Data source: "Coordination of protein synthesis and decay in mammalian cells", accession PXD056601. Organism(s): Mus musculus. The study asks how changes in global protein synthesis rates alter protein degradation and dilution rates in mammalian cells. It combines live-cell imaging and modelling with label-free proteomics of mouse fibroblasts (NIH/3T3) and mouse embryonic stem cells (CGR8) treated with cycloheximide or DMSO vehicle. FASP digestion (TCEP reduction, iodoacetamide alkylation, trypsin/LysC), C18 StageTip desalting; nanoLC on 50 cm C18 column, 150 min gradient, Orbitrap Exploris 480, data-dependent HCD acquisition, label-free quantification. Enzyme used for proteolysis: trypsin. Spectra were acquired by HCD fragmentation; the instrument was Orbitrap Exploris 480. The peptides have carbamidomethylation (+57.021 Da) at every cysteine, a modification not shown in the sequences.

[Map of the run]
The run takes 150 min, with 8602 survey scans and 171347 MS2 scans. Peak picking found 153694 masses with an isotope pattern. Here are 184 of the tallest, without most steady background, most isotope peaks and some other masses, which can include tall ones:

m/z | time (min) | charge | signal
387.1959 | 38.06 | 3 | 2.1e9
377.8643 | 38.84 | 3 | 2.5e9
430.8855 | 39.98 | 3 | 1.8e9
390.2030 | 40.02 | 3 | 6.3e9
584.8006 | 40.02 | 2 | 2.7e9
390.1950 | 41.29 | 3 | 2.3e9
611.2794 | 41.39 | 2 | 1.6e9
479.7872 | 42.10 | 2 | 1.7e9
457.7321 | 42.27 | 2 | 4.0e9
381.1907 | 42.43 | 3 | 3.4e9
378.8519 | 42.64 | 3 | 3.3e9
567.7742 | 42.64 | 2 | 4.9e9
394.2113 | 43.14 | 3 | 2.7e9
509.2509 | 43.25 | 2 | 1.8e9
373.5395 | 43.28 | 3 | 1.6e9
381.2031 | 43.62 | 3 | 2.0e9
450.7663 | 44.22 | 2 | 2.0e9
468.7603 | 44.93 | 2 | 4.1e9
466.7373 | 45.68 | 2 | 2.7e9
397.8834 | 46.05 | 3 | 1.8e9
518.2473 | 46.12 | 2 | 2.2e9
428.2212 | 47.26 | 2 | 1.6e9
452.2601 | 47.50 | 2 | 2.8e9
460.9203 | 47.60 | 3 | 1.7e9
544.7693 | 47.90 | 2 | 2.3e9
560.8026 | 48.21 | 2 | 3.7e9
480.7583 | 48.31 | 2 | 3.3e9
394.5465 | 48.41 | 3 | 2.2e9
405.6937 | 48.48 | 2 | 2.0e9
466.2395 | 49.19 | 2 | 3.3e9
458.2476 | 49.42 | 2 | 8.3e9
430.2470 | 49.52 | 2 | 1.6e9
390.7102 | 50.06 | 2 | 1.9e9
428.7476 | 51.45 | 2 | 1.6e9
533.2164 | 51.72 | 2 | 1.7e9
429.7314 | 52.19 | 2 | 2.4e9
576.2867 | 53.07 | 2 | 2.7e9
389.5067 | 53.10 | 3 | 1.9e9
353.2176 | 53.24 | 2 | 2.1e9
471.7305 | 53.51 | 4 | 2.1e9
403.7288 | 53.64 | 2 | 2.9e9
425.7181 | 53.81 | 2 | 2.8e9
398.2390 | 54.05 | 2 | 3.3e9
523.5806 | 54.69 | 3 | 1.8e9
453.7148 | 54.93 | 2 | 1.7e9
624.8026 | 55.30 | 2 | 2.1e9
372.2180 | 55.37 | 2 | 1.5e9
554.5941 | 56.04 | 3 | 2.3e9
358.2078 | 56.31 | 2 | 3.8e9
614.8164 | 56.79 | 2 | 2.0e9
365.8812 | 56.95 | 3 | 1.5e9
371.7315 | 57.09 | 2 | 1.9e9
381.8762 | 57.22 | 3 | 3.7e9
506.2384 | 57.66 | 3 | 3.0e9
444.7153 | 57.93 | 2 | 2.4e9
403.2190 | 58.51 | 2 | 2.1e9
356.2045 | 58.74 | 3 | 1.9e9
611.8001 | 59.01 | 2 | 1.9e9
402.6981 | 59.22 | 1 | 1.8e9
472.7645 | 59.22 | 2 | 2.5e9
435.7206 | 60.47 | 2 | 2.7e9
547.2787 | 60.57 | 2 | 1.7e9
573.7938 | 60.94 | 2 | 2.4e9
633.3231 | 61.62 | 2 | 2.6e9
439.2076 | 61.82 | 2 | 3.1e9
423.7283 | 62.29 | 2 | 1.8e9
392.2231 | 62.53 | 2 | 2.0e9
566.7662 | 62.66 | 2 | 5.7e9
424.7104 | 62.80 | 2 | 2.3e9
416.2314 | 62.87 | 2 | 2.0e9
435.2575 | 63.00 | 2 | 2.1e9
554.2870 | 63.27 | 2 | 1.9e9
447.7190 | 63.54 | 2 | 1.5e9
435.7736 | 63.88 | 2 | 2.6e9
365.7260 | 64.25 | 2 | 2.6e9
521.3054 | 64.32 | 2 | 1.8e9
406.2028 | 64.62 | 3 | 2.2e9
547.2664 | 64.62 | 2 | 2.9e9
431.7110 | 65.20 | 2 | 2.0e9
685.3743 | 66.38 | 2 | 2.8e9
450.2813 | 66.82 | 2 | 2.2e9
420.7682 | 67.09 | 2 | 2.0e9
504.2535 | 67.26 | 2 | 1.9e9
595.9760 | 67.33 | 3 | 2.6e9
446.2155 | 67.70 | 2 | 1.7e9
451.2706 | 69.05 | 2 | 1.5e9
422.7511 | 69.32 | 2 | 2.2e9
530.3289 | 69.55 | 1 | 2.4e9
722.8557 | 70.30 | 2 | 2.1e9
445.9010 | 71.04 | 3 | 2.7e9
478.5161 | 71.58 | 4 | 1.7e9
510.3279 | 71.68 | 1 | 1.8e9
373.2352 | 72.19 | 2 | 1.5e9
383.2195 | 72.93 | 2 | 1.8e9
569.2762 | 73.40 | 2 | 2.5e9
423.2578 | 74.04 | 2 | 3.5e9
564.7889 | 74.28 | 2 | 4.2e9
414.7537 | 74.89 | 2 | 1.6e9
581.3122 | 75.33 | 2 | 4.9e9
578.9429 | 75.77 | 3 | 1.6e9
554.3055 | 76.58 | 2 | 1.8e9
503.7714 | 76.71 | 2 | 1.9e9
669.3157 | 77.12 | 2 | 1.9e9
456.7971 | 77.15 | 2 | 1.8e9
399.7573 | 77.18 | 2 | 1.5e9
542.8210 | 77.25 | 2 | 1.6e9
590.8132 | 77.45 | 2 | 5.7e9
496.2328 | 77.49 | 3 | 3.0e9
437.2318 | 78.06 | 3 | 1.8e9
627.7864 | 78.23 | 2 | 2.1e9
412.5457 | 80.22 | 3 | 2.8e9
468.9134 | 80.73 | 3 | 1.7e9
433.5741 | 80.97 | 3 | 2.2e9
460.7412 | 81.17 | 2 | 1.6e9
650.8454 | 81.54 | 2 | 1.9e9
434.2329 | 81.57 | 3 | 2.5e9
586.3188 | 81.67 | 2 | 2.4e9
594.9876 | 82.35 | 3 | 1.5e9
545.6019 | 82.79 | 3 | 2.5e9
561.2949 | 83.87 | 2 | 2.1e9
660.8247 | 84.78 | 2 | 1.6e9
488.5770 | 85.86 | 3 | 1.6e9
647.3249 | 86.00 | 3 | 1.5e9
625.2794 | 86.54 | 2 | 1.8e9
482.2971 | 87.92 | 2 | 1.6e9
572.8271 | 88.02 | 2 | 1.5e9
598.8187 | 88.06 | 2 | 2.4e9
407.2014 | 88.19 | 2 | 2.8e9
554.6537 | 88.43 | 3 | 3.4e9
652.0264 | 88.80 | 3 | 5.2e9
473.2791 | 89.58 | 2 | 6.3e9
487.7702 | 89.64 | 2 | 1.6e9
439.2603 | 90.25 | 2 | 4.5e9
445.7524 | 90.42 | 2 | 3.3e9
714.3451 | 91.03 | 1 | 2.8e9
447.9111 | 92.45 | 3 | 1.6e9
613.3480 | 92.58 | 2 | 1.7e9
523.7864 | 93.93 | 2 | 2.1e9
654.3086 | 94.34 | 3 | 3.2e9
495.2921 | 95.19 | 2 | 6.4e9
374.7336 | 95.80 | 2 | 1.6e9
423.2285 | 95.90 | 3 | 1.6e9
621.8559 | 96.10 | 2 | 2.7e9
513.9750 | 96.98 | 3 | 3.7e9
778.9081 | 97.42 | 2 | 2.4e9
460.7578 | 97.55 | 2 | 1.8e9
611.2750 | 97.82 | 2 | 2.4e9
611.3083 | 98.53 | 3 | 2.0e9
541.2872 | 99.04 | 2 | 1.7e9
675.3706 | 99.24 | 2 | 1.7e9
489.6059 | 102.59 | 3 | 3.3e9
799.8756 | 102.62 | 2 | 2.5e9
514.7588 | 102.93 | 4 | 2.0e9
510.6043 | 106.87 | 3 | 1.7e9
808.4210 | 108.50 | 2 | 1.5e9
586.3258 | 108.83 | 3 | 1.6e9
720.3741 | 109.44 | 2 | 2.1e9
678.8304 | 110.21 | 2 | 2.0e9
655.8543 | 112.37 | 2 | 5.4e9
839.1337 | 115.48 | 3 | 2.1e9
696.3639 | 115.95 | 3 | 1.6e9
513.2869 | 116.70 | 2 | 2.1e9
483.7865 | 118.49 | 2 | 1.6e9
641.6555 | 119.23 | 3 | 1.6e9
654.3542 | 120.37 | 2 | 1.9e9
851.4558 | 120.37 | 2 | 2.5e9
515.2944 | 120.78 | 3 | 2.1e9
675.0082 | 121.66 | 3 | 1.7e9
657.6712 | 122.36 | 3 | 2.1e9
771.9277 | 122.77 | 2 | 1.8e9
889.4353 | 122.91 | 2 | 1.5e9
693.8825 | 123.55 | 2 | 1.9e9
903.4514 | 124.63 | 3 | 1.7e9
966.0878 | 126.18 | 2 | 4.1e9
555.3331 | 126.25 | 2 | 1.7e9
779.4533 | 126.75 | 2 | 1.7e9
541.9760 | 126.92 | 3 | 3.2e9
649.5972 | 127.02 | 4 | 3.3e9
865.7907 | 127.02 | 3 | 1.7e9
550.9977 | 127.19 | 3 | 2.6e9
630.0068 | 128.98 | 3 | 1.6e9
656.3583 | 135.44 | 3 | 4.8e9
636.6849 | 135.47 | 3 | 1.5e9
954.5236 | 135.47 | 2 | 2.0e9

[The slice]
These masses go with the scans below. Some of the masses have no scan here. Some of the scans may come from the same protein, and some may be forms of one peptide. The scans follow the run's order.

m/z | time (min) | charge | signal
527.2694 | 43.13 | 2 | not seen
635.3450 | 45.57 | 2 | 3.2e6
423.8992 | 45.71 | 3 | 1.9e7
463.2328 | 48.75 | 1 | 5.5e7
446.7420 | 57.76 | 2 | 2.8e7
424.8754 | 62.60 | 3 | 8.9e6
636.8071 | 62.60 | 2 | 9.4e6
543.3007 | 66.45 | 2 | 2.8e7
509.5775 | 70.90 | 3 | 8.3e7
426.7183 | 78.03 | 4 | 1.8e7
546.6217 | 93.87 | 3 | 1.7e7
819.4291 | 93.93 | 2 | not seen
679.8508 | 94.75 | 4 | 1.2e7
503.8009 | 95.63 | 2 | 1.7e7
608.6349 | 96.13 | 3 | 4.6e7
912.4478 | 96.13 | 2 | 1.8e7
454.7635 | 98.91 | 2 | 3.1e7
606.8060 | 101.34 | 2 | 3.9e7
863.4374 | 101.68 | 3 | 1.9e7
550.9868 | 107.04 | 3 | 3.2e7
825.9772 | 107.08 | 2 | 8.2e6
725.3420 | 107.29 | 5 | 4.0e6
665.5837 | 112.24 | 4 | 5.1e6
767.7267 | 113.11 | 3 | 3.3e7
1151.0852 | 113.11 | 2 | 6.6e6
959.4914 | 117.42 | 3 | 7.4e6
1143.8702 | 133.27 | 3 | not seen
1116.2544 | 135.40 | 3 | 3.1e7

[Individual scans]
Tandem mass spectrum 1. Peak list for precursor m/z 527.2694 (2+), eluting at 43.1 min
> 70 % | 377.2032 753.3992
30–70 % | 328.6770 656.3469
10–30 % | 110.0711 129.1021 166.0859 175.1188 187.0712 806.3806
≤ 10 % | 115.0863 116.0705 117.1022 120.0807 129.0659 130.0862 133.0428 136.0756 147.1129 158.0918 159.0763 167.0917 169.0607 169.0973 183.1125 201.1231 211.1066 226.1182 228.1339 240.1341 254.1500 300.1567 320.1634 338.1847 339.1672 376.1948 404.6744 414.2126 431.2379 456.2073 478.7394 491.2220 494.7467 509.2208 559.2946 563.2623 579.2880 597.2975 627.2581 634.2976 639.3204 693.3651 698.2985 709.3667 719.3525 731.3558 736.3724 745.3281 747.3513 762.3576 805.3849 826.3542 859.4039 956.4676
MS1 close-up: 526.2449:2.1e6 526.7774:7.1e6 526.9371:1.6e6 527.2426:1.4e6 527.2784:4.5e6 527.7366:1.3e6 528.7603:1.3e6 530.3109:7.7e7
Suggested sequence: PPQQQHYR (75%)
Protein: Nardilysin (Nrdc, Q8BHG1), if the peptide is right
Peaks accounted for:
110.0711 Imm-H
175.1188 y1
136.0756 Imm-Y
478.7394 y7²⁺
956.4676 y7
579.2880 b5
731.3558 y5
338.1847 y2
158.0918 y1-NH3
859.4039 y6

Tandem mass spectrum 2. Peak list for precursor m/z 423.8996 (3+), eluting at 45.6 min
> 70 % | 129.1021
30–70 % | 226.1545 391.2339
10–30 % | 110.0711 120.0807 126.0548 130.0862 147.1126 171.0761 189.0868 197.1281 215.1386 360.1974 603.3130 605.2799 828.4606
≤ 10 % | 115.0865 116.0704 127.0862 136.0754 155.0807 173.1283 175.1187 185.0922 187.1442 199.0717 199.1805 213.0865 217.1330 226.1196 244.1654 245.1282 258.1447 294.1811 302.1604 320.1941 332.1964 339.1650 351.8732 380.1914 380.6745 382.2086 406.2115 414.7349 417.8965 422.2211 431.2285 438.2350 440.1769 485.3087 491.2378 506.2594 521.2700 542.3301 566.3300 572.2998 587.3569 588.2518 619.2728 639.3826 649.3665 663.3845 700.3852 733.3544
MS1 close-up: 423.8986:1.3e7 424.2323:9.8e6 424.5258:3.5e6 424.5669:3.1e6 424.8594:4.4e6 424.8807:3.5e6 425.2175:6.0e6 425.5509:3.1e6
Suggested sequence: ESPKPKPDPFK (99%)
Protein: A-kinase anchor protein 8 (Akap8, Q9DBR0)
Peaks accounted for:
129.1021 y1-H2O
391.2339 y3
603.3130 y5
147.1126 y1
828.4606 y7
130.0862 y1-NH3
120.0807 Imm-F
189.0868 a2
438.2350 internal PKPD
294.1811 y2
199.0717 b2-H2O
302.1604 y5²⁺
417.8965 precursor-H2O³⁺
414.7349 y7²⁺
351.8732 y9³⁺
506.2594 y4
431.2285 b8-H2O²⁺
663.3845 internal PKPKPD
521.2700 b5-H2O
649.3665 b6-H2O

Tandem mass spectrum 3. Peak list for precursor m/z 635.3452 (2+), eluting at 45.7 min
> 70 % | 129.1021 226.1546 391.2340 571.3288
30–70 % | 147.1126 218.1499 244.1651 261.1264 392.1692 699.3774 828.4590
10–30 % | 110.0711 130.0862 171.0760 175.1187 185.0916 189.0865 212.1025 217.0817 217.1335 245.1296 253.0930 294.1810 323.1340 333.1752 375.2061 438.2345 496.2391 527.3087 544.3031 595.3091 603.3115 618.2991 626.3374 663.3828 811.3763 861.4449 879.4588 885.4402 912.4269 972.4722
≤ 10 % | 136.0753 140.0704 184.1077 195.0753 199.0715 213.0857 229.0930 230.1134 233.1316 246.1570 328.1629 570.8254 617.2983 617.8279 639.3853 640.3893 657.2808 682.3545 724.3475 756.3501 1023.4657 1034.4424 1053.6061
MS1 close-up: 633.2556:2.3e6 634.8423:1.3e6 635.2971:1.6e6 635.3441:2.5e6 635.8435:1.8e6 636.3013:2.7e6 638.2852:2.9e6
Same neutral mass as scan 2, at another charge and at about the same time. The peaks in common include that scan's y1, y2, y3, y5 and y7.
Suggested sequence: ESPKPKPDPFK (99%)
Protein: A-kinase anchor protein 8 (Akap8, Q9DBR0)
Peaks accounted for:
129.1021 y1-H2O
391.2340 y3
828.4590 y7
147.1126 y1
603.3115 y5
626.3374 precursor-H2O²⁺
130.0862 y1-NH3
879.4588 b8
861.4449 b8-H2O
294.1810 y2
438.2345 internal PKPD
189.0865 a2
527.3087 y9²⁺
663.3828 internal PKPKPD
217.0817 b2
682.3545 internal PKPDPF
1053.6061 y9
199.0715 b2-H2O
570.8254 y10²⁺
Likely also present: QTQTSEVYDAK [z=2] - y2 218.1499, b2 230.1134, y3 333.1752, y4 496.2391, y5 595.3091, y6 724.3475, y8 912.4269

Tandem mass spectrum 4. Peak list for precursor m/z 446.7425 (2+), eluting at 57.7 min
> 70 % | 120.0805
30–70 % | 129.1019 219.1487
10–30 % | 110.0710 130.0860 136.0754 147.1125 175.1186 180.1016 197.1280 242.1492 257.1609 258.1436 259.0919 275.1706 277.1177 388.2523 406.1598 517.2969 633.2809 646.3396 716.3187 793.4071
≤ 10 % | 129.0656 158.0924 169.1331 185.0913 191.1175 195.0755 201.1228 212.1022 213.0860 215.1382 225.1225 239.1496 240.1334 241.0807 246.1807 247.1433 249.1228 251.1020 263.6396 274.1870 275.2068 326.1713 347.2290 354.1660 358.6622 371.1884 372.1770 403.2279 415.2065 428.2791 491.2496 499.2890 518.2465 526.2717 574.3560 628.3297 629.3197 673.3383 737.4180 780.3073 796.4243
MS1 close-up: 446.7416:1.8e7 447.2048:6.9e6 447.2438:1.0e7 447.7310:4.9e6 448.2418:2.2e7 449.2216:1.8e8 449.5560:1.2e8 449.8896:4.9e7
Suggested sequence: VFEEIQK (99%)
Protein: Nardilysin (Nrdc, Q8BHG1)
Peaks accounted for:
120.0805 Imm-F
219.1487 a2
129.1019 y1-H2O
646.3396 y5
258.1436 y2-NH3
793.4071 y6
147.1125 y1
406.1598 internal FEE
275.1706 y2
257.1609 y2-H2O
259.0919 internal EE
277.1177 internal FE
130.0860 y1-NH3
388.2523 y3
517.2969 y4
242.1492 internal IQ
628.3297 y5-H2O
249.1228 internal FE-CO
247.1433 b2
372.1770 internal EEI
354.1660 internal EEI-H2O
499.2890 y4-H2O
241.0807 internal EE-H2O

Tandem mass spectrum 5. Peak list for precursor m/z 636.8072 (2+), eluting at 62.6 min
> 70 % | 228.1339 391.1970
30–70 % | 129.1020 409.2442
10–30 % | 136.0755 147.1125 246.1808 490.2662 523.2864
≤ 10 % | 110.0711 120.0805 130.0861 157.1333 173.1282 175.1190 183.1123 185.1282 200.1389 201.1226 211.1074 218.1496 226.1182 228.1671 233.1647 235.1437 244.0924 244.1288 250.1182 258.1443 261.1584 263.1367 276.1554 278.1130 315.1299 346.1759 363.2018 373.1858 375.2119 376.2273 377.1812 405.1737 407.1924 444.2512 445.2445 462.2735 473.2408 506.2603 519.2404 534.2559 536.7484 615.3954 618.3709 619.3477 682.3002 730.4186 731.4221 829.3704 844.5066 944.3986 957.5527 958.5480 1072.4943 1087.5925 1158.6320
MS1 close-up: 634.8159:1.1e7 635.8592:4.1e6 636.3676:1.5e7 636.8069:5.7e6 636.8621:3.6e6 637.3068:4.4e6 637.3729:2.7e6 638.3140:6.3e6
Suggested sequence: SLKDFYGEDAK (90%)
Protein: Aldehyde dehydrogenase, dimeric NADP-preferring (Aldh3a1, P47739)
Peaks accounted for:
129.1020 y1-H2O
147.1125 y1
136.0755 Imm-Y
173.1282 a2
130.0861 y1-NH3
944.3986 y8
120.0805 Imm-F
218.1496 y2
200.1389 y2-H2O
829.3704 y7
1072.4943 y9
682.3002 y6
519.2404 y5
183.1123 b2-H2O
201.1226 b2
536.7484 y9²⁺

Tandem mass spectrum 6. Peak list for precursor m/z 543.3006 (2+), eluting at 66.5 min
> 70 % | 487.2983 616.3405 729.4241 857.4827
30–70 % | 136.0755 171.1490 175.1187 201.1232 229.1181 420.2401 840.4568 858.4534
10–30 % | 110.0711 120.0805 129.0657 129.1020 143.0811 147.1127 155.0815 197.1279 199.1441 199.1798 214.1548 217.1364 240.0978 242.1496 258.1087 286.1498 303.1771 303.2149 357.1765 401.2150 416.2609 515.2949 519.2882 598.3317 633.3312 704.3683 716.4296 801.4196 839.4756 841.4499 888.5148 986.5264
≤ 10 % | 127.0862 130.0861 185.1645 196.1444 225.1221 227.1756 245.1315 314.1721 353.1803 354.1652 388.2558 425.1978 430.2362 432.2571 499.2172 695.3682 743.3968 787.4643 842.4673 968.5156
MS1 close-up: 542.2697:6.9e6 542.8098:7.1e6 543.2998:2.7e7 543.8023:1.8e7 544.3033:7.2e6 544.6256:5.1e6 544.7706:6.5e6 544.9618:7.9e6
Suggested sequence: VEQLEALQR (99%)
Protein: Aldehyde dehydrogenase, dimeric NADP-preferring (Aldh3a1, P47739)
Peaks accounted for:
616.3405 y5
729.4241 y6
857.4827 y7
487.2983 y4
201.1232 a2
175.1187 y1
420.2401 y7-H2O²⁺
229.1181 b2
840.4568 y7-NH3
416.2609 y3
357.1765 b3
986.5264 y8
303.1771 y2
240.0978 internal EQ-H2O
286.1498 y2-NH3
839.4756 y7-H2O
598.3317 y5-H2O
258.1087 internal EQ
214.1548 internal QL-CO
242.1496 internal QL
968.5156 y8-H2O
314.1721 internal LEA

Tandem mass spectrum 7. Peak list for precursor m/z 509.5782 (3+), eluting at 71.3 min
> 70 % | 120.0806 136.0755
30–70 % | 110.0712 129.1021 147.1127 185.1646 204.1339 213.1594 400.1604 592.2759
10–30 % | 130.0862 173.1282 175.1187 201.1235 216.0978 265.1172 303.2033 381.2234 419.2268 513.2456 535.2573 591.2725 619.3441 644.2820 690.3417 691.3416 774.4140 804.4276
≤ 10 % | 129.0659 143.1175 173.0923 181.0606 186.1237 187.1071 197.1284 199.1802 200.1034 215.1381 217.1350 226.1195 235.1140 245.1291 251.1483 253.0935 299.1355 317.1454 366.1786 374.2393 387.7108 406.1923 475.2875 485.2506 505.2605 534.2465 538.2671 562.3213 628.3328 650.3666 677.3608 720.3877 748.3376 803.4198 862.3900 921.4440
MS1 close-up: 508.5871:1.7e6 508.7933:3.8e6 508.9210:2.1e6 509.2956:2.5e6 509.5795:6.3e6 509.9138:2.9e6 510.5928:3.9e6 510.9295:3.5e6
Suggested sequence: FDHIMYTGSTAVGK (90%)
Protein: Aldehyde dehydrogenase, dimeric NADP-preferring (Aldh3a1, P47739)
Peaks accounted for:
136.0755 Imm-Y
120.0806 Imm-F
129.1021 y1-H2O
110.0712 Imm-H
400.1604 b3
147.1127 y1
204.1339 y2
513.2456 b4
619.3441 y7
130.0862 y1-NH3
644.2820 b5
265.1172 internal YT
303.2033 y3
690.3417 y13²⁺
485.2506 a4
475.2875 y5
562.3213 y6
374.2393 y4
720.3877 y8
186.1237 y2-H2O
251.1483 internal HI
253.0935 internal DH
187.1071 y2-NH3
173.0923 internal TA
366.1786 internal DHI
317.1454 internal GSTA

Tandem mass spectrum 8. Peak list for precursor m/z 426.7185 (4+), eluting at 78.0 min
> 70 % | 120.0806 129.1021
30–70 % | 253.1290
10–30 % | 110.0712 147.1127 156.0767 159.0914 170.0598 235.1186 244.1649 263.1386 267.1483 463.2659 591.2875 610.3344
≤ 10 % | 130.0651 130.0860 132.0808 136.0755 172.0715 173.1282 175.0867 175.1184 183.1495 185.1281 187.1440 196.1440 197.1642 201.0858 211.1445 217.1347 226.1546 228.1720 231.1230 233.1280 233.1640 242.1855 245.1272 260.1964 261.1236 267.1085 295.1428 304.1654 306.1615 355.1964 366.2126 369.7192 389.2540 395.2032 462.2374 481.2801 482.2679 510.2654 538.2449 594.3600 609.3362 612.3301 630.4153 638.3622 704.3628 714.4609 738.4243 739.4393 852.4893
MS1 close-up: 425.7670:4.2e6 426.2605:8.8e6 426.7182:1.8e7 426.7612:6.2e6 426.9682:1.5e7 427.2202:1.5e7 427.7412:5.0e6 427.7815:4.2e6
Suggested sequence: FFWGNAETLKHEPK (99%)
Protein: Nardilysin (Nrdc, Q8BHG1)
Peaks accounted for:
120.0806 Imm-F
129.1021 y1-H2O
244.1649 y2
159.0914 Imm-W
267.1483 a2
110.0712 Imm-H
147.1127 y1
638.3622 y5
130.0860 y1-NH3
355.1964 y3-H2O
510.2654 y4
226.1546 y2-H2O
395.2032 internal KHE
538.2449 b4
482.2679 y8-H2O²⁺
295.1428 b2
852.4893 y7

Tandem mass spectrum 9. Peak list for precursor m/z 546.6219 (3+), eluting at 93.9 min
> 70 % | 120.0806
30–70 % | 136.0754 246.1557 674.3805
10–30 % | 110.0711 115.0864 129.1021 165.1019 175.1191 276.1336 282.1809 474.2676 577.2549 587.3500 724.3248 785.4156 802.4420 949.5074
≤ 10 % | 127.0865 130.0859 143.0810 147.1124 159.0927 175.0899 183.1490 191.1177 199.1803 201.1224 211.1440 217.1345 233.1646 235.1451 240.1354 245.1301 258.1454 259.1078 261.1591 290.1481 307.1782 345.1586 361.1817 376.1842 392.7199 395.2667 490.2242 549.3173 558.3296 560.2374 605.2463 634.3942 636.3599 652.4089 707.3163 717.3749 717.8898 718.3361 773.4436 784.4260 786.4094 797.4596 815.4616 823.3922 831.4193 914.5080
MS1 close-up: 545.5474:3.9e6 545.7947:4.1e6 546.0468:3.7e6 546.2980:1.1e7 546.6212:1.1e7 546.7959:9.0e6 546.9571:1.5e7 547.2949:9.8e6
Suggested sequence: EKPLALYVFSNNDK (99%)
Protein: Aldehyde dehydrogenase, dimeric NADP-preferring (Aldh3a1, P47739)
Peaks accounted for:
120.0806 Imm-F
136.0754 Imm-Y
129.1021 y1-H2O
724.3248 y6
577.2549 y5
282.1809 internal PLA
490.2242 y4
147.1124 y1
823.3922 y7
261.1591 b5-H2O²⁺
652.4089 b6
395.2667 internal PLAL
634.3942 b6-H2O
815.4616 b7
376.1842 y3
130.0859 y1-NH3
258.1454 b2
558.3296 internal PLALY
797.4596 b7-H2O
560.2374 y5-NH3
240.1354 b2-H2O

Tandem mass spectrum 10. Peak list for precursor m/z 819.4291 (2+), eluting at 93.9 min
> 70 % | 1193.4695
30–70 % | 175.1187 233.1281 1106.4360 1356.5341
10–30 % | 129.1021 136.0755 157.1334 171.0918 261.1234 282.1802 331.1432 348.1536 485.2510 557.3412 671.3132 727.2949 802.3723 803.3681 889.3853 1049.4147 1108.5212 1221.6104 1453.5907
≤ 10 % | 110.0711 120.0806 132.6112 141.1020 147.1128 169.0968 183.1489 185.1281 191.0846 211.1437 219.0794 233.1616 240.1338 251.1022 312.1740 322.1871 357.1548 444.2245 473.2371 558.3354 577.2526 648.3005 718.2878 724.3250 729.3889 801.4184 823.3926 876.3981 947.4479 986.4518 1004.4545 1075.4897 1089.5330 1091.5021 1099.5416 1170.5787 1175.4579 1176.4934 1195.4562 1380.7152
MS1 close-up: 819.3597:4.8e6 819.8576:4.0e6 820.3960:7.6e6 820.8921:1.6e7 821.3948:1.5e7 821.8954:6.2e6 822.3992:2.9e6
The same neutral mass as scan 9, at another charge and at about the same time. Shared peaks include scan 9's y1, y5, y6 and y7.
Suggested sequence: EKPLALYVFSNNDK (90%)
Protein: Aldehyde dehydrogenase, dimeric NADP-preferring (Aldh3a1, P47739)
Peaks accounted for:
129.1021 y1-H2O
136.0755 Imm-Y
120.0806 Imm-F
986.4518 y8
240.1338 b2-H2O
1170.5787 y10
724.3250 y6
823.3926 y7
1380.7152 y12
147.1128 y1
1099.5416 y9
577.2526 y5

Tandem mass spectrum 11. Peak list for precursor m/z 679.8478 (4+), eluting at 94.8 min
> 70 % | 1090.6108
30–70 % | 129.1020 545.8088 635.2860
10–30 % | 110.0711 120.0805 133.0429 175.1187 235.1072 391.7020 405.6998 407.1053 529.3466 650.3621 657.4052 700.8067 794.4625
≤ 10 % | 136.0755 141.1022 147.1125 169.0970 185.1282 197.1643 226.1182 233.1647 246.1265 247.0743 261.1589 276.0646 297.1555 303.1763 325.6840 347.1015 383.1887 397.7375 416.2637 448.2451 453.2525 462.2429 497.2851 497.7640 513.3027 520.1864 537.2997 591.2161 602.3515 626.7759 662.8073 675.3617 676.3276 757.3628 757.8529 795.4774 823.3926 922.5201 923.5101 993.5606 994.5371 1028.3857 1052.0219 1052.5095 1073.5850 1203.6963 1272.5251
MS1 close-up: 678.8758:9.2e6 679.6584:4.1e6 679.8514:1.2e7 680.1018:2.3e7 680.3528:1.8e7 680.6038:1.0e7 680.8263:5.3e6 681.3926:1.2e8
Suggested sequence: KIEAAHCLACDMLIPAQHQLLQR (99%)
Protein: A-kinase anchor protein 8 (Akap8, Q9DBR0)
Peaks accounted for:
1090.6108 y9
545.8088 y9²⁺
635.2860 b11²⁺
110.0711 Imm-H
794.4625 y6
657.4052 y5
405.6998 b7²⁺
133.0429 Imm-C(cam)
407.1053 internal CDM
529.3466 y4
175.1187 y1
700.8067 b12²⁺
650.3621 b6
993.5606 y8
922.5201 y7
1203.6963 y10
602.3515 y10²⁺
1073.5850 y9-NH3
276.0646 internal CD
297.1555 internal PAQ
497.7640 b9²⁺
626.7759 b11-NH3²⁺
462.2429 b8²⁺
397.7375 y6²⁺
347.1015 internal ACD
169.0970 internal PA
185.1282 internal LA
141.1022 internal PA-CO
325.6840 b6²⁺
537.2997 y9-NH3²⁺
497.2851 y8²⁺
247.0743 internal DM
520.1864 internal CDML
303.1763 y2
416.2637 y3
453.2525 y7-NH3²⁺
513.3027 b5
675.3617 internal PAQHQL

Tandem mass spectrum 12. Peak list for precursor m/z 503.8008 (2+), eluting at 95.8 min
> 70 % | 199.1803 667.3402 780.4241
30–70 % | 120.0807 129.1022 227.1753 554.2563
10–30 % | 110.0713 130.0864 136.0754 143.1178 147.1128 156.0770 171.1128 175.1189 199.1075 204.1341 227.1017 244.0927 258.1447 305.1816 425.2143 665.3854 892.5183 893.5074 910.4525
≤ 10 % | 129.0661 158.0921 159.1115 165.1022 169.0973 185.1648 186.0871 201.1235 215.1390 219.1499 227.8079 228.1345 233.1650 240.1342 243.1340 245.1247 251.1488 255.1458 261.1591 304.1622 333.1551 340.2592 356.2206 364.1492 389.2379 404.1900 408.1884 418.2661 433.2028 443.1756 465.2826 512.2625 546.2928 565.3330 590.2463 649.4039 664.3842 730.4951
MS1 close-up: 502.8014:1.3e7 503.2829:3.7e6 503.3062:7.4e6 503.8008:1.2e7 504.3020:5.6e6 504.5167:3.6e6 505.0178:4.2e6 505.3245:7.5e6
Suggested sequence: LLILEYSR (99%)
Protein: Nardilysin (Nrdc, Q8BHG1)
Peaks accounted for:
780.4241 y6
199.1803 a2
667.3402 y5
227.1753 b2
554.2563 y4
136.0754 Imm-Y
175.1189 y1
425.2143 y3
893.5074 y7
243.1340 internal LE
408.1884 y3-NH3
158.0921 y1-NH3
245.1247 y2-NH3
215.1390 internal LE-CO
356.2206 internal ILE
340.2592 b3

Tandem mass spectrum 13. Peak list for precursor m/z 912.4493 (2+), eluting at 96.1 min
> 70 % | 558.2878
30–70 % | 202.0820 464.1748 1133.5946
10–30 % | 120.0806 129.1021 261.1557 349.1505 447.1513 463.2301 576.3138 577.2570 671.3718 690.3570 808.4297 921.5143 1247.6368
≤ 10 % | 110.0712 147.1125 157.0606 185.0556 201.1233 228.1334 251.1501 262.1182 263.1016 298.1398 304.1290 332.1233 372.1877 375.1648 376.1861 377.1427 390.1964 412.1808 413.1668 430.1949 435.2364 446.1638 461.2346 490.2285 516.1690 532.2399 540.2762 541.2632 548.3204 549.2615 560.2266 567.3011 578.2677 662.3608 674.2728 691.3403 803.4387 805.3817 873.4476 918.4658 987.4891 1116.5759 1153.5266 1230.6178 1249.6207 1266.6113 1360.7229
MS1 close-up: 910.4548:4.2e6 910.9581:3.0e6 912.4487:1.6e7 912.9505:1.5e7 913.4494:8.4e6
Suggested sequence: SNFDLNPDLHLPAENK (99%)
Protein: Nardilysin (Nrdc, Q8BHG1)
Peaks accounted for:
558.2878 y5
202.0820 b2
1133.5946 y10
464.1748 b4
576.3138 internal PDLHL
671.3718 y6
261.1557 y2
120.0806 Imm-F
577.2570 b5
129.1021 y1-H2O
921.5143 y8
463.2301 internal PDLH
1247.6368 y11
447.1513 b4-NH3
808.4297 y7
349.1505 b3
1153.5266 b10
541.2632 y5-NH3
263.1016 internal FD
147.1125 y1
110.0712 Imm-H
567.3011 y10²⁺
412.1808 internal PAEN
540.2762 y5-H2O
372.1877 y3-H2O
1266.6113 b11
185.0556 b2-NH3
390.1964 y3
251.1501 internal LH
446.1638 b4-H2O
298.1398 internal PAE
461.2346 y4
377.1427 internal NFD
490.2285 internal NFDL
1230.6178 y11-NH3
1116.5759 y10-NH3
262.1182 internal NF
1360.7229 y12
674.2728 b6-NH3
332.1233 b3-NH3
376.1861 internal FDL
228.1334 internal LN

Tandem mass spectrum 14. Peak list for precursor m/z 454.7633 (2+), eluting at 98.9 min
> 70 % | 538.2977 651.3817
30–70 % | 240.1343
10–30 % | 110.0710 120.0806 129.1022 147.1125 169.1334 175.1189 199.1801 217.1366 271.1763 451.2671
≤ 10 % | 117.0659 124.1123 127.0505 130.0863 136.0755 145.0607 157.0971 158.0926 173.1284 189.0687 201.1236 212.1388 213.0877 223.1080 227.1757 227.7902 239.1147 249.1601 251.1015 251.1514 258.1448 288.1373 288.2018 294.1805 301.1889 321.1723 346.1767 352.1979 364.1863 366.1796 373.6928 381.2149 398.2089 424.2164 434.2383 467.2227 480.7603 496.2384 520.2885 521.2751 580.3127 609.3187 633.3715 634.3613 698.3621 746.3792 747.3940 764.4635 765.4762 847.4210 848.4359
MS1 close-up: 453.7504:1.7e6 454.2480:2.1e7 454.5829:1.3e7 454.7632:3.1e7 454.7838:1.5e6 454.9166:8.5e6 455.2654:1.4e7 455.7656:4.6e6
Suggested sequence: GSILSYLR (99%)
Protein: Nardilysin (Nrdc, Q8BHG1)
Peaks accounted for:
651.3817 y5
538.2977 y4
240.1343 b3-H2O
175.1189 y1
451.2671 y3
271.1763 y2-NH3
199.1801 internal IL-CO
764.4635 y6
258.1448 b3
633.3715 y5-H2O
173.1284 internal SI-CO
136.0755 Imm-Y
251.1015 internal SY
634.3613 y5-NH3
145.0607 b2
288.2018 y2
117.0659 a2
227.1757 internal IL
521.2751 y4-NH3
223.1080 internal SY-CO
127.0505 b2-H2O
364.1863 internal LSY
434.2383 y3-NH3
201.1236 internal SI
346.1767 internal LSY-H2O
158.0926 y1-NH3
520.2885 y4-H2O

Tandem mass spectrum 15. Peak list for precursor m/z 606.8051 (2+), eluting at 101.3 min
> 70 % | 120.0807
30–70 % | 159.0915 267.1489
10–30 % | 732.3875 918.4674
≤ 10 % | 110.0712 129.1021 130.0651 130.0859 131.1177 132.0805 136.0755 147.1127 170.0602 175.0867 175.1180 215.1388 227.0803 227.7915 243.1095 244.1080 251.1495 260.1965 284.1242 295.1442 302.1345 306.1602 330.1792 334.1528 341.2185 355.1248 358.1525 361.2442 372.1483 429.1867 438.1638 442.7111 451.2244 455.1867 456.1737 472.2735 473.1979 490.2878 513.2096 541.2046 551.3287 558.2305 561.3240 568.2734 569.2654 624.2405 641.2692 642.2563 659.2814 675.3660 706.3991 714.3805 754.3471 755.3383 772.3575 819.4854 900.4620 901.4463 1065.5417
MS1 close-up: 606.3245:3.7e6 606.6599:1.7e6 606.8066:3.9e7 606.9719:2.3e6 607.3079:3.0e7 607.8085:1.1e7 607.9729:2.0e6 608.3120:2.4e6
Against scan 8, this peptide measures about 491.25 Da lighter. Recurring here: that scan's b2 and y1. Moved by the same mass: that scan's y7 to 361.2442 (y3 here).
Suggested sequence: FFWGNAETLK (99%)
Protein: Nardilysin (Nrdc, Q8BHG1)
Peaks accounted for:
120.0807 Imm-F
267.1489 a2
159.0915 Imm-W
732.3875 y7
918.4674 y8
361.2442 y3
129.1021 y1-H2O
147.1127 y1
295.1442 b2
451.2244 y8-NH3²⁺
561.3240 y5
675.3660 y6
490.2878 y4
260.1965 y2
1065.5417 y9
130.0859 y1-NH3
358.1525 internal WGN
306.1602 internal FW-CO
900.4620 y8-H2O
901.4463 y8-NH3
372.1483 internal GNAE
429.1867 internal WGNA
472.2735 y4-H2O
244.1080 internal WG
334.1528 internal FW
243.1095 internal GNA
284.1242 internal AET-H2O
215.1388 internal TL
714.3805 y7-H2O
302.1345 internal AET

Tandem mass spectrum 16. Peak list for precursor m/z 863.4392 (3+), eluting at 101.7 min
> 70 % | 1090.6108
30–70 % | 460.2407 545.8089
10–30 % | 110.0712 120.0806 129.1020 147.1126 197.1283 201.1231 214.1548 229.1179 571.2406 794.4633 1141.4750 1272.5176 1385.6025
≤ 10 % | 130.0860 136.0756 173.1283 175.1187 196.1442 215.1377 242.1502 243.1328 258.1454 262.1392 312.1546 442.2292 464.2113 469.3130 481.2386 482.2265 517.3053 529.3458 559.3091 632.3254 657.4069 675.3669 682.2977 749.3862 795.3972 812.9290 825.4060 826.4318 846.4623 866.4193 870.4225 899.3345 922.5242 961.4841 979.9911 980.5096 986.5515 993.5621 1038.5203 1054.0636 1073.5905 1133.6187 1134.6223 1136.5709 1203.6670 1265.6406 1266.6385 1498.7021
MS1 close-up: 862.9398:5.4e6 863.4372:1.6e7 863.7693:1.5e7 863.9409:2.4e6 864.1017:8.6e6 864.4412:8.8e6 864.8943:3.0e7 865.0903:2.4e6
Compared with scan 11, this peptide measures about 128.07 Da lighter. Shared peaks include scan 11's y1, y4, y5, y6, y7, y8, y9 and y9²⁺. Moved by the same mass, divided by the ion's charge: that scan's b11²⁺ to 571.2406 (b10²⁺ here).
Suggested sequence: IEAAHCLACDMLIPAQHQLLQR (90%)
Protein: A-kinase anchor protein 8 (Akap8, Q9DBR0)
Peaks accounted for:
1090.6108 y9
545.8089 y9²⁺
571.2406 b10²⁺
1141.4750 b10
1272.5176 b11
110.0712 Imm-H
214.1548 internal QL-CO
1385.6025 b12
794.4633 y6
866.4193 b8
657.4069 y5
243.1328 b2
175.1187 y1
242.1502 internal QL
993.5621 y8
215.1377 a2
922.5242 y7
682.2977 b6
1073.5905 y9-NH3
529.3458 y4
Likely also present: VEFDTFGELKVPTDK [z=2] - y1 147.1126, b2 229.1179, y2 262.1392, y4 460.2407, y5 559.3091, y9 986.5515, y10 1133.6187, b11 1265.6406

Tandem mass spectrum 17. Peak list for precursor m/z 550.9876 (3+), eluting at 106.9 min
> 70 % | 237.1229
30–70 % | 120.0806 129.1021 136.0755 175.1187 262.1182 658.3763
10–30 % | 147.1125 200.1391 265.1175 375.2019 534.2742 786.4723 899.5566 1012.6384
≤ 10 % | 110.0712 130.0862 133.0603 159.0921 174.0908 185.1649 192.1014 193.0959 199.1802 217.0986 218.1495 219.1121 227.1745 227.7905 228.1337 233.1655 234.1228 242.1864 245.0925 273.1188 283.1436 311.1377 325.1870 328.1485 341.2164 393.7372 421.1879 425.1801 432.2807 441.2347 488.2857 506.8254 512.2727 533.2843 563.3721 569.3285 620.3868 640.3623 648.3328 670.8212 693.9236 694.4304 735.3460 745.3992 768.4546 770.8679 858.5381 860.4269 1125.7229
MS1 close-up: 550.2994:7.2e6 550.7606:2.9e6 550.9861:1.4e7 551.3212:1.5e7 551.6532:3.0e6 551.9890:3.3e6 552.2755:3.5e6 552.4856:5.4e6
Suggested sequence: TYFNILIKPETLAK (99%)
Protein: Nardilysin (Nrdc, Q8BHG1)
Peaks accounted for:
237.1229 a2
136.0755 Imm-Y
262.1182 internal FN
658.3763 y6
120.0806 Imm-F
129.1021 y1-H2O
786.4723 y7
375.2019 internal FNI
899.5566 y8
1012.6384 y9
147.1125 y1
265.1175 b2
200.1391 y2-H2O
218.1495 y2
283.1436 internal YF-CO
130.0862 y1-NH3
694.4304 y12²⁺+i
693.9236 y12²⁺
488.2857 b8-H2O²⁺
228.1337 internal NI
640.3623 y6-H2O
341.2164 internal NIL
432.2807 y4
199.1802 internal IL-CO
328.1485 internal PET
234.1228 internal FN-CO
227.1745 internal IL
425.1801 internal YFN
512.2727 internal PETLA
620.3868 y11²⁺
506.8254 y9²⁺
242.1864 internal IK
311.1377 internal YF
1125.7229 y10
393.7372 y7²⁺
441.2347 internal PETL
768.4546 y7-H2O

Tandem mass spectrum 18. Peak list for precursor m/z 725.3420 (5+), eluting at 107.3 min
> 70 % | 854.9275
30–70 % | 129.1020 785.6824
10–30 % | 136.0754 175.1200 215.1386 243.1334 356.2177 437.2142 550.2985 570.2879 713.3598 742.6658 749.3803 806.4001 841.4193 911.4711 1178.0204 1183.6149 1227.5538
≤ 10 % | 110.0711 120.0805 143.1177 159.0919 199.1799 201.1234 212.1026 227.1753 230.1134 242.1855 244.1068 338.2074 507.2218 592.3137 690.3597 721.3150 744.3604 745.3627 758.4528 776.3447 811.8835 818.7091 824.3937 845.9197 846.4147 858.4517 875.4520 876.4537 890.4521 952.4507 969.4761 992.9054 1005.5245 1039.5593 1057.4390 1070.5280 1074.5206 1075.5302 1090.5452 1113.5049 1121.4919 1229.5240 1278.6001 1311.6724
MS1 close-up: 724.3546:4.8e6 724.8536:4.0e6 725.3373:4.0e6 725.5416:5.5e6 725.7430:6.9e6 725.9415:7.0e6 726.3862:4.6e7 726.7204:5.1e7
Suggested sequence: LKECEDTHLGEEVDRNWNEVVTQQYLFDR (90%)
Protein: Nardilysin (Nrdc, Q8BHG1)
Peaks accounted for:
785.6824 b19³⁺
713.3598 y5
550.2985 y4
136.0754 Imm-Y
841.4193 y6
437.2142 y3
1178.0204 b19²⁺
175.1200 y1
1227.5538 b20²⁺
742.6658 b18³⁺
120.0805 Imm-F
110.0711 Imm-H
824.3937 y6-NH3
507.2218 b8²⁺
1070.5280 y8
818.7091 b20³⁺
242.1855 b2
952.4507 y7-NH3
969.4761 y7
1113.5049 b18²⁺
159.0919 Imm-W
690.3597 y11-H2O²⁺
721.3150 b12²⁺

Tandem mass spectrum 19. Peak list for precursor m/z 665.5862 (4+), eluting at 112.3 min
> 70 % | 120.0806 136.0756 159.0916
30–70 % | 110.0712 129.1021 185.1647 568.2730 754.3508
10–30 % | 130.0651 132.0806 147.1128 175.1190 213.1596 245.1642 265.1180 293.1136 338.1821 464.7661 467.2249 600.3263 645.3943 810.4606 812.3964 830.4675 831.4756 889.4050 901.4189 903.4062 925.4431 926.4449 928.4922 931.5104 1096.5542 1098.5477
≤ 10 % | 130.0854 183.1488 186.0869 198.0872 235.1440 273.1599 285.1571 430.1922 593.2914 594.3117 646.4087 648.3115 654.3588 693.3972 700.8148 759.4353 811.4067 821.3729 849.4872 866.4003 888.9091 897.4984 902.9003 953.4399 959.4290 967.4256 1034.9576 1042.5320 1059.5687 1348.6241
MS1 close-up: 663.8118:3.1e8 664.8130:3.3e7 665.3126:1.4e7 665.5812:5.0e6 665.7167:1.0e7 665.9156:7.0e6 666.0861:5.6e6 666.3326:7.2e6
Suggested sequence: DDKASYVAWGHSTVVDPWGQVLTK (60%)
Protein: Omega-amidase NIT2 (Nit2, Q9JHW2), if the peptide is right
Peaks accounted for:
136.0756 Imm-Y
159.0916 Imm-W
110.0712 Imm-H
129.1021 y1-H2O
645.3943 y6
464.7661 y8²⁺
831.4756 y7
147.1128 y1
866.4003 b16²⁺
130.0854 y1-NH3
430.1922 b4
700.8148 b13-H2O²⁺
285.1571 internal GQV

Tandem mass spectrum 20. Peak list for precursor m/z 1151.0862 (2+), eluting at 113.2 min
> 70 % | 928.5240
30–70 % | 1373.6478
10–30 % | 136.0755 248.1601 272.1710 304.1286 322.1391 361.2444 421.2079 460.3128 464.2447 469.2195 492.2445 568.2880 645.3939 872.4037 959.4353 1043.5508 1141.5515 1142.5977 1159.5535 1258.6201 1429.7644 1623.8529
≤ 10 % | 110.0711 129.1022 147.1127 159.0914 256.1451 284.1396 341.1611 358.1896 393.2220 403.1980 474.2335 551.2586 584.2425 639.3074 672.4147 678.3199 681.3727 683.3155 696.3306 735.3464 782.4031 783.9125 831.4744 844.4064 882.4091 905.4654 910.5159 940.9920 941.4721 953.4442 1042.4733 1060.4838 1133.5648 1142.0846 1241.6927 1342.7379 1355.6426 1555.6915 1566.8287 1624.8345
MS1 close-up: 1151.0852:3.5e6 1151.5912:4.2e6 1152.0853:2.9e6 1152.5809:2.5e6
Suggested sequence: ASYVAWGHSTVVDPWGQVLTK (99%)
Protein: Omega-amidase NIT2 (Nit2, Q9JHW2)
Peaks accounted for:
928.5240 y8
1373.6478 b13
304.1286 b3-H2O
1258.6201 b12
361.2444 y3
248.1601 y2
645.3939 y6
136.0755 Imm-Y
1043.5508 y9
421.2079 b4
1429.7644 y13
1159.5535 b11
469.2195 internal PWGQ
872.4037 b8
322.1391 b3
1623.8529 y15
460.3128 y4
492.2445 b5
568.2880 internal PWGQV
959.4353 b9
1141.5515 b11-H2O
129.1022 y1-H2O
147.1127 y1
1342.7379 y12
844.4064 a8
110.0711 Imm-H
159.0914 Imm-W
1060.4838 b10
1566.8287 y14
678.3199 b6
1042.4733 b10-H2O
735.3464 b7
1355.6426 b13-H2O
284.1396 internal PW
1241.6927 y11
474.2335 b5-H2O
681.3727 internal PWGQVL
1142.0846 precursor-H2O²⁺
783.9125 y14²⁺
910.5159 y8-H2O
905.4654 y16²⁺
403.1980 b4-H2O
940.9920 y17²⁺
341.1611 internal PWG
831.4744 y7
256.1451 internal PW-CO

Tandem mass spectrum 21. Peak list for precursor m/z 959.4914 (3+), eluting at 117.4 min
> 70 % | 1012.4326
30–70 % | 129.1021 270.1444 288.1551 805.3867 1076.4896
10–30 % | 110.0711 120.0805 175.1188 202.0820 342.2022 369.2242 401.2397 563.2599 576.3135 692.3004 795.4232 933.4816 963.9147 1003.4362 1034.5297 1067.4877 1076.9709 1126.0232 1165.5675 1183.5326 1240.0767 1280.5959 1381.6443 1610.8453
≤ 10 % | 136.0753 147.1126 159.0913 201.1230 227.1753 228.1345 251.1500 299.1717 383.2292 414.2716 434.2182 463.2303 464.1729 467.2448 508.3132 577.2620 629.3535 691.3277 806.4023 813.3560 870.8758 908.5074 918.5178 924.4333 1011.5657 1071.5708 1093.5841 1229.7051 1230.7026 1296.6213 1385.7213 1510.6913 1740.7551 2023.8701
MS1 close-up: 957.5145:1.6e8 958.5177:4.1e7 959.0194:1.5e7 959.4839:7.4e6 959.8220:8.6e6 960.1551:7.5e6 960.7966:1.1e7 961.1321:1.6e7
Against scan 13, this peptide measures about 1052.57 Da heavier. The peaks in common include that scan's b2, b4, b5 and y1. Moved by the same mass, divided by the ion's charge: scan 13's y5 to 1610.8453 (y14 here), y10²⁺ to 1093.5841 (y19²⁺ here).
Suggested sequence: SNFDLNPDLHLPAENKYIATDFTLK (90%)
Protein: Nardilysin (Nrdc, Q8BHG1)
Peaks accounted for:
129.1021 y1-H2O
202.0820 b2
1610.8453 y14
120.0805 Imm-F
110.0711 Imm-H
795.4232 y7
1071.5708 y9
464.1729 b4
908.5074 y8
1093.5841 y19²⁺
147.1126 y1
136.0753 Imm-Y
577.2620 b5
508.3132 y4
Likely also present: SSILLDVKPWDDETDMTKLEECVR [z=3] - y1 175.1188, b3 288.1551, b4 401.2397, y3 434.2182, y4 563.2599, b6 629.3535, y5 692.3004, y6 805.3867, y7 933.4816, y8 1034.5297, y9 1165.5675, y10 1280.5959, y11 1381.6443, y12 1510.6913, y16 2023.8701

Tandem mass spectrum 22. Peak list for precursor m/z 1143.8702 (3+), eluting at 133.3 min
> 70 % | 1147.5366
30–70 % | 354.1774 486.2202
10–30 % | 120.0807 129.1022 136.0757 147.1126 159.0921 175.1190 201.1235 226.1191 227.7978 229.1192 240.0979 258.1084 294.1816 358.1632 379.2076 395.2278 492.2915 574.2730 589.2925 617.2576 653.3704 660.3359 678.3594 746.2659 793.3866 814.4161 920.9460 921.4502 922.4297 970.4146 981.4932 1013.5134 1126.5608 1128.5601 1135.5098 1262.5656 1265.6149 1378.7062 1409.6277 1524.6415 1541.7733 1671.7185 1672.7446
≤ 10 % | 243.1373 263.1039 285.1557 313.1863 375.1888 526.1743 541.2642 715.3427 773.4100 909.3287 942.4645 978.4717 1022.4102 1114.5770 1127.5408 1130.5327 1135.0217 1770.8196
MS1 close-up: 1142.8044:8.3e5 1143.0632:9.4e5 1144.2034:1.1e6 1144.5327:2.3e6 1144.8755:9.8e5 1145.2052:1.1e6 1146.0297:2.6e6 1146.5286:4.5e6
Suggested sequence: DIEQM(ox)PQQPTYVQALFDFDPQEDGELGFR (80%); else DIEQMPQQP(ox)TYVQALFDFDPQEDGELGFR (5%)
Protein: Growth factor receptor-bound protein 2 (Grb2, Q60631)
Peaks accounted for under the best match:
1147.5366 y10
486.2202 b4
354.1774 internal PQQ
678.3594 y6
120.0807 Imm-F
574.2730 y10²⁺
258.1084 internal EQ
1262.5656 y11
201.1235 a2
226.1191 internal PQ
379.2076 y3
136.0757 Imm-Y
492.2915 y4
1671.7185 y14
175.1190 y1
1524.6415 y13
1409.6277 y12
358.1632 b3
229.1192 b2
793.3866 y7
922.4297 y8
240.0979 internal EQ-H2O
660.3359 y6-H2O
1130.5327 y10-NH3
263.1039 internal FD
715.3427 internal PQQPTY
313.1863 internal QAL

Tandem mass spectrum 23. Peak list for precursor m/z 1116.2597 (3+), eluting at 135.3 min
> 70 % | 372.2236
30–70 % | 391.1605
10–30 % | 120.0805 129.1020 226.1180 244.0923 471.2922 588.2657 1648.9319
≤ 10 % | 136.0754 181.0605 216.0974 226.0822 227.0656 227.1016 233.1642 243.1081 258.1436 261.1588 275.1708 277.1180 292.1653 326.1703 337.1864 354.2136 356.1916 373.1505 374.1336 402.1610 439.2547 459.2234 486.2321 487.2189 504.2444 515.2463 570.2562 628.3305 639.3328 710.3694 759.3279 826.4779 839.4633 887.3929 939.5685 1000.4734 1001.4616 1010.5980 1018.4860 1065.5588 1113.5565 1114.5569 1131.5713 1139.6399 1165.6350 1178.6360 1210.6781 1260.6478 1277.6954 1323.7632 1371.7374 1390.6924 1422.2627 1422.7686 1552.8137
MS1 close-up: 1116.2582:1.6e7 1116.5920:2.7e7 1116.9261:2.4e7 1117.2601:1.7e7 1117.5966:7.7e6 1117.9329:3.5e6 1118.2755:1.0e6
Suggested sequence: QDFLTGDQLLFEYKPEVIAEALNQLVPQK (99%)
Protein: Nardilysin (Nrdc, Q8BHG1)
Peaks accounted for:
372.2236 y3
391.1605 b3
244.0923 b2
226.1180 internal PQ
129.1020 y1-H2O
120.0805 Imm-F
471.2922 y4
1648.9319 y15
588.2657 b5-NH3
1422.7686 y25²⁺+i
1001.4616 b9-NH3
1210.6781 y11
326.1703 internal PEV
292.1653 internal YK
374.1336 b3-NH3
373.1505 b3-H2O
226.0822 b2-H2O
826.4779 y7
487.2189 b4-NH3
227.0656 b2-NH3
504.2444 b4
1010.5980 y9
1139.6399 y10
356.1916 internal LNQ
1323.7632 y12
1114.5569 b10-H2O+i
275.1708 y2
1422.2627 y25²⁺
227.1016 internal PE
402.1610 internal TGDQ
759.3279 b7-H2O
1000.4734 b9-H2O
1113.5565 b10-H2O
354.2136 y3-H2O
277.1180 internal FE
216.0974 a2
243.1081 internal NQ
136.0754 Imm-Y
939.5685 y8
258.1436 y2-NH3
887.3929 b8-H2O
1371.7374 y24²⁺
486.2321 b4-H2O
439.2547 internal PEVI
1018.4860 b9
1131.5713 b10
261.1588 internal FL
233.1642 internal FL-CO
639.3328 internal PEVIAE

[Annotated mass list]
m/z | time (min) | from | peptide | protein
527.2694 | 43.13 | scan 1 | PPQQQHYR (uncertain) | Nrdc, if the peptide is right
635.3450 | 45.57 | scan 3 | ESPKPKPDPFK | Akap8
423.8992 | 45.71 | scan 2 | ESPKPKPDPFK | Akap8
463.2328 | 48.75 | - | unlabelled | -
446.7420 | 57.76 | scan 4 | VFEEIQK | Nrdc
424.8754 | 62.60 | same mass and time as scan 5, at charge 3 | SLKDFYGEDAK | Aldh3a1
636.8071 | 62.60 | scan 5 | SLKDFYGEDAK | Aldh3a1
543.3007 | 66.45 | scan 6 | VEQLEALQR | Aldh3a1
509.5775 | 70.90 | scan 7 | FDHIMYTGSTAVGK | Aldh3a1
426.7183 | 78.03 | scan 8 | FFWGNAETLKHEPK | Nrdc
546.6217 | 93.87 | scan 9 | EKPLALYVFSNNDK | Aldh3a1
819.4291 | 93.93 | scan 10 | EKPLALYVFSNNDK | Aldh3a1
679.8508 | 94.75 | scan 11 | KIEAAHCLACDMLIPAQHQLLQR | Akap8
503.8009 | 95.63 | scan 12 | LLILEYSR | Nrdc
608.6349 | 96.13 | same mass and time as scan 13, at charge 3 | SNFDLNPDLHLPAENK | Nrdc
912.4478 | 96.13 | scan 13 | SNFDLNPDLHLPAENK | Nrdc
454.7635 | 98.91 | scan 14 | GSILSYLR | Nrdc
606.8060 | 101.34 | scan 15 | FFWGNAETLK | Nrdc
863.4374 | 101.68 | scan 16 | IEAAHCLACDMLIPAQHQLLQR | Akap8
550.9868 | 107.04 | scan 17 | TYFNILIKPETLAK | Nrdc
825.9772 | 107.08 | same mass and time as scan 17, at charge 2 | TYFNILIKPETLAK | Nrdc
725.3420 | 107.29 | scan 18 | LKECEDTHLGEEVDRNWNEVVTQQYLFDR | Nrdc
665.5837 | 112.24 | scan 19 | DDKASYVAWGHSTVVDPWGQVLTK (uncertain) | Nit2, if the peptide is right
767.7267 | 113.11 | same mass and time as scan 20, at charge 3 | ASYVAWGHSTVVDPWGQVLTK | Nit2
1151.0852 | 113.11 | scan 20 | ASYVAWGHSTVVDPWGQVLTK | Nit2
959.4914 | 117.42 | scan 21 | SNFDLNPDLHLPAENKYIATDFTLK | Nrdc
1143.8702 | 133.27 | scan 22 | DIEQM(ox)PQQPTYVQALFDFDPQEDGELGFR (site uncertain) | Grb2
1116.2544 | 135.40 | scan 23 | QDFLTGDQLLFEYKPEVIAEALNQLVPQK | Nrdc

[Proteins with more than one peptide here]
- Scans 2, 3, 11 and 16: 3 peptides of A-kinase anchor protein 8 (Akap8, Q9DBR0). These scans cover residues 452-462 and 472-494 of its 687 residues.
- Scans 4, 8, 12, 13, 14, 15, 17, 18, 21 and 23: 10 peptides of Nardilysin (Nrdc, Q8BHG1). These scans cover residues 354-367, 482-489, 552-558, 589-617, 657-681, 812-825, 829-836 and 1035-1063 of its 1161 residues. Scan 1 may belong here too.
- Scans 5, 6, 7, 9 and 10: 4 peptides of Aldehyde dehydrogenase, dimeric NADP-preferring (Aldh3a1, P47739). These scans cover residues 27-35, 181-194, 267-277 and 359-372 of its 453 residues.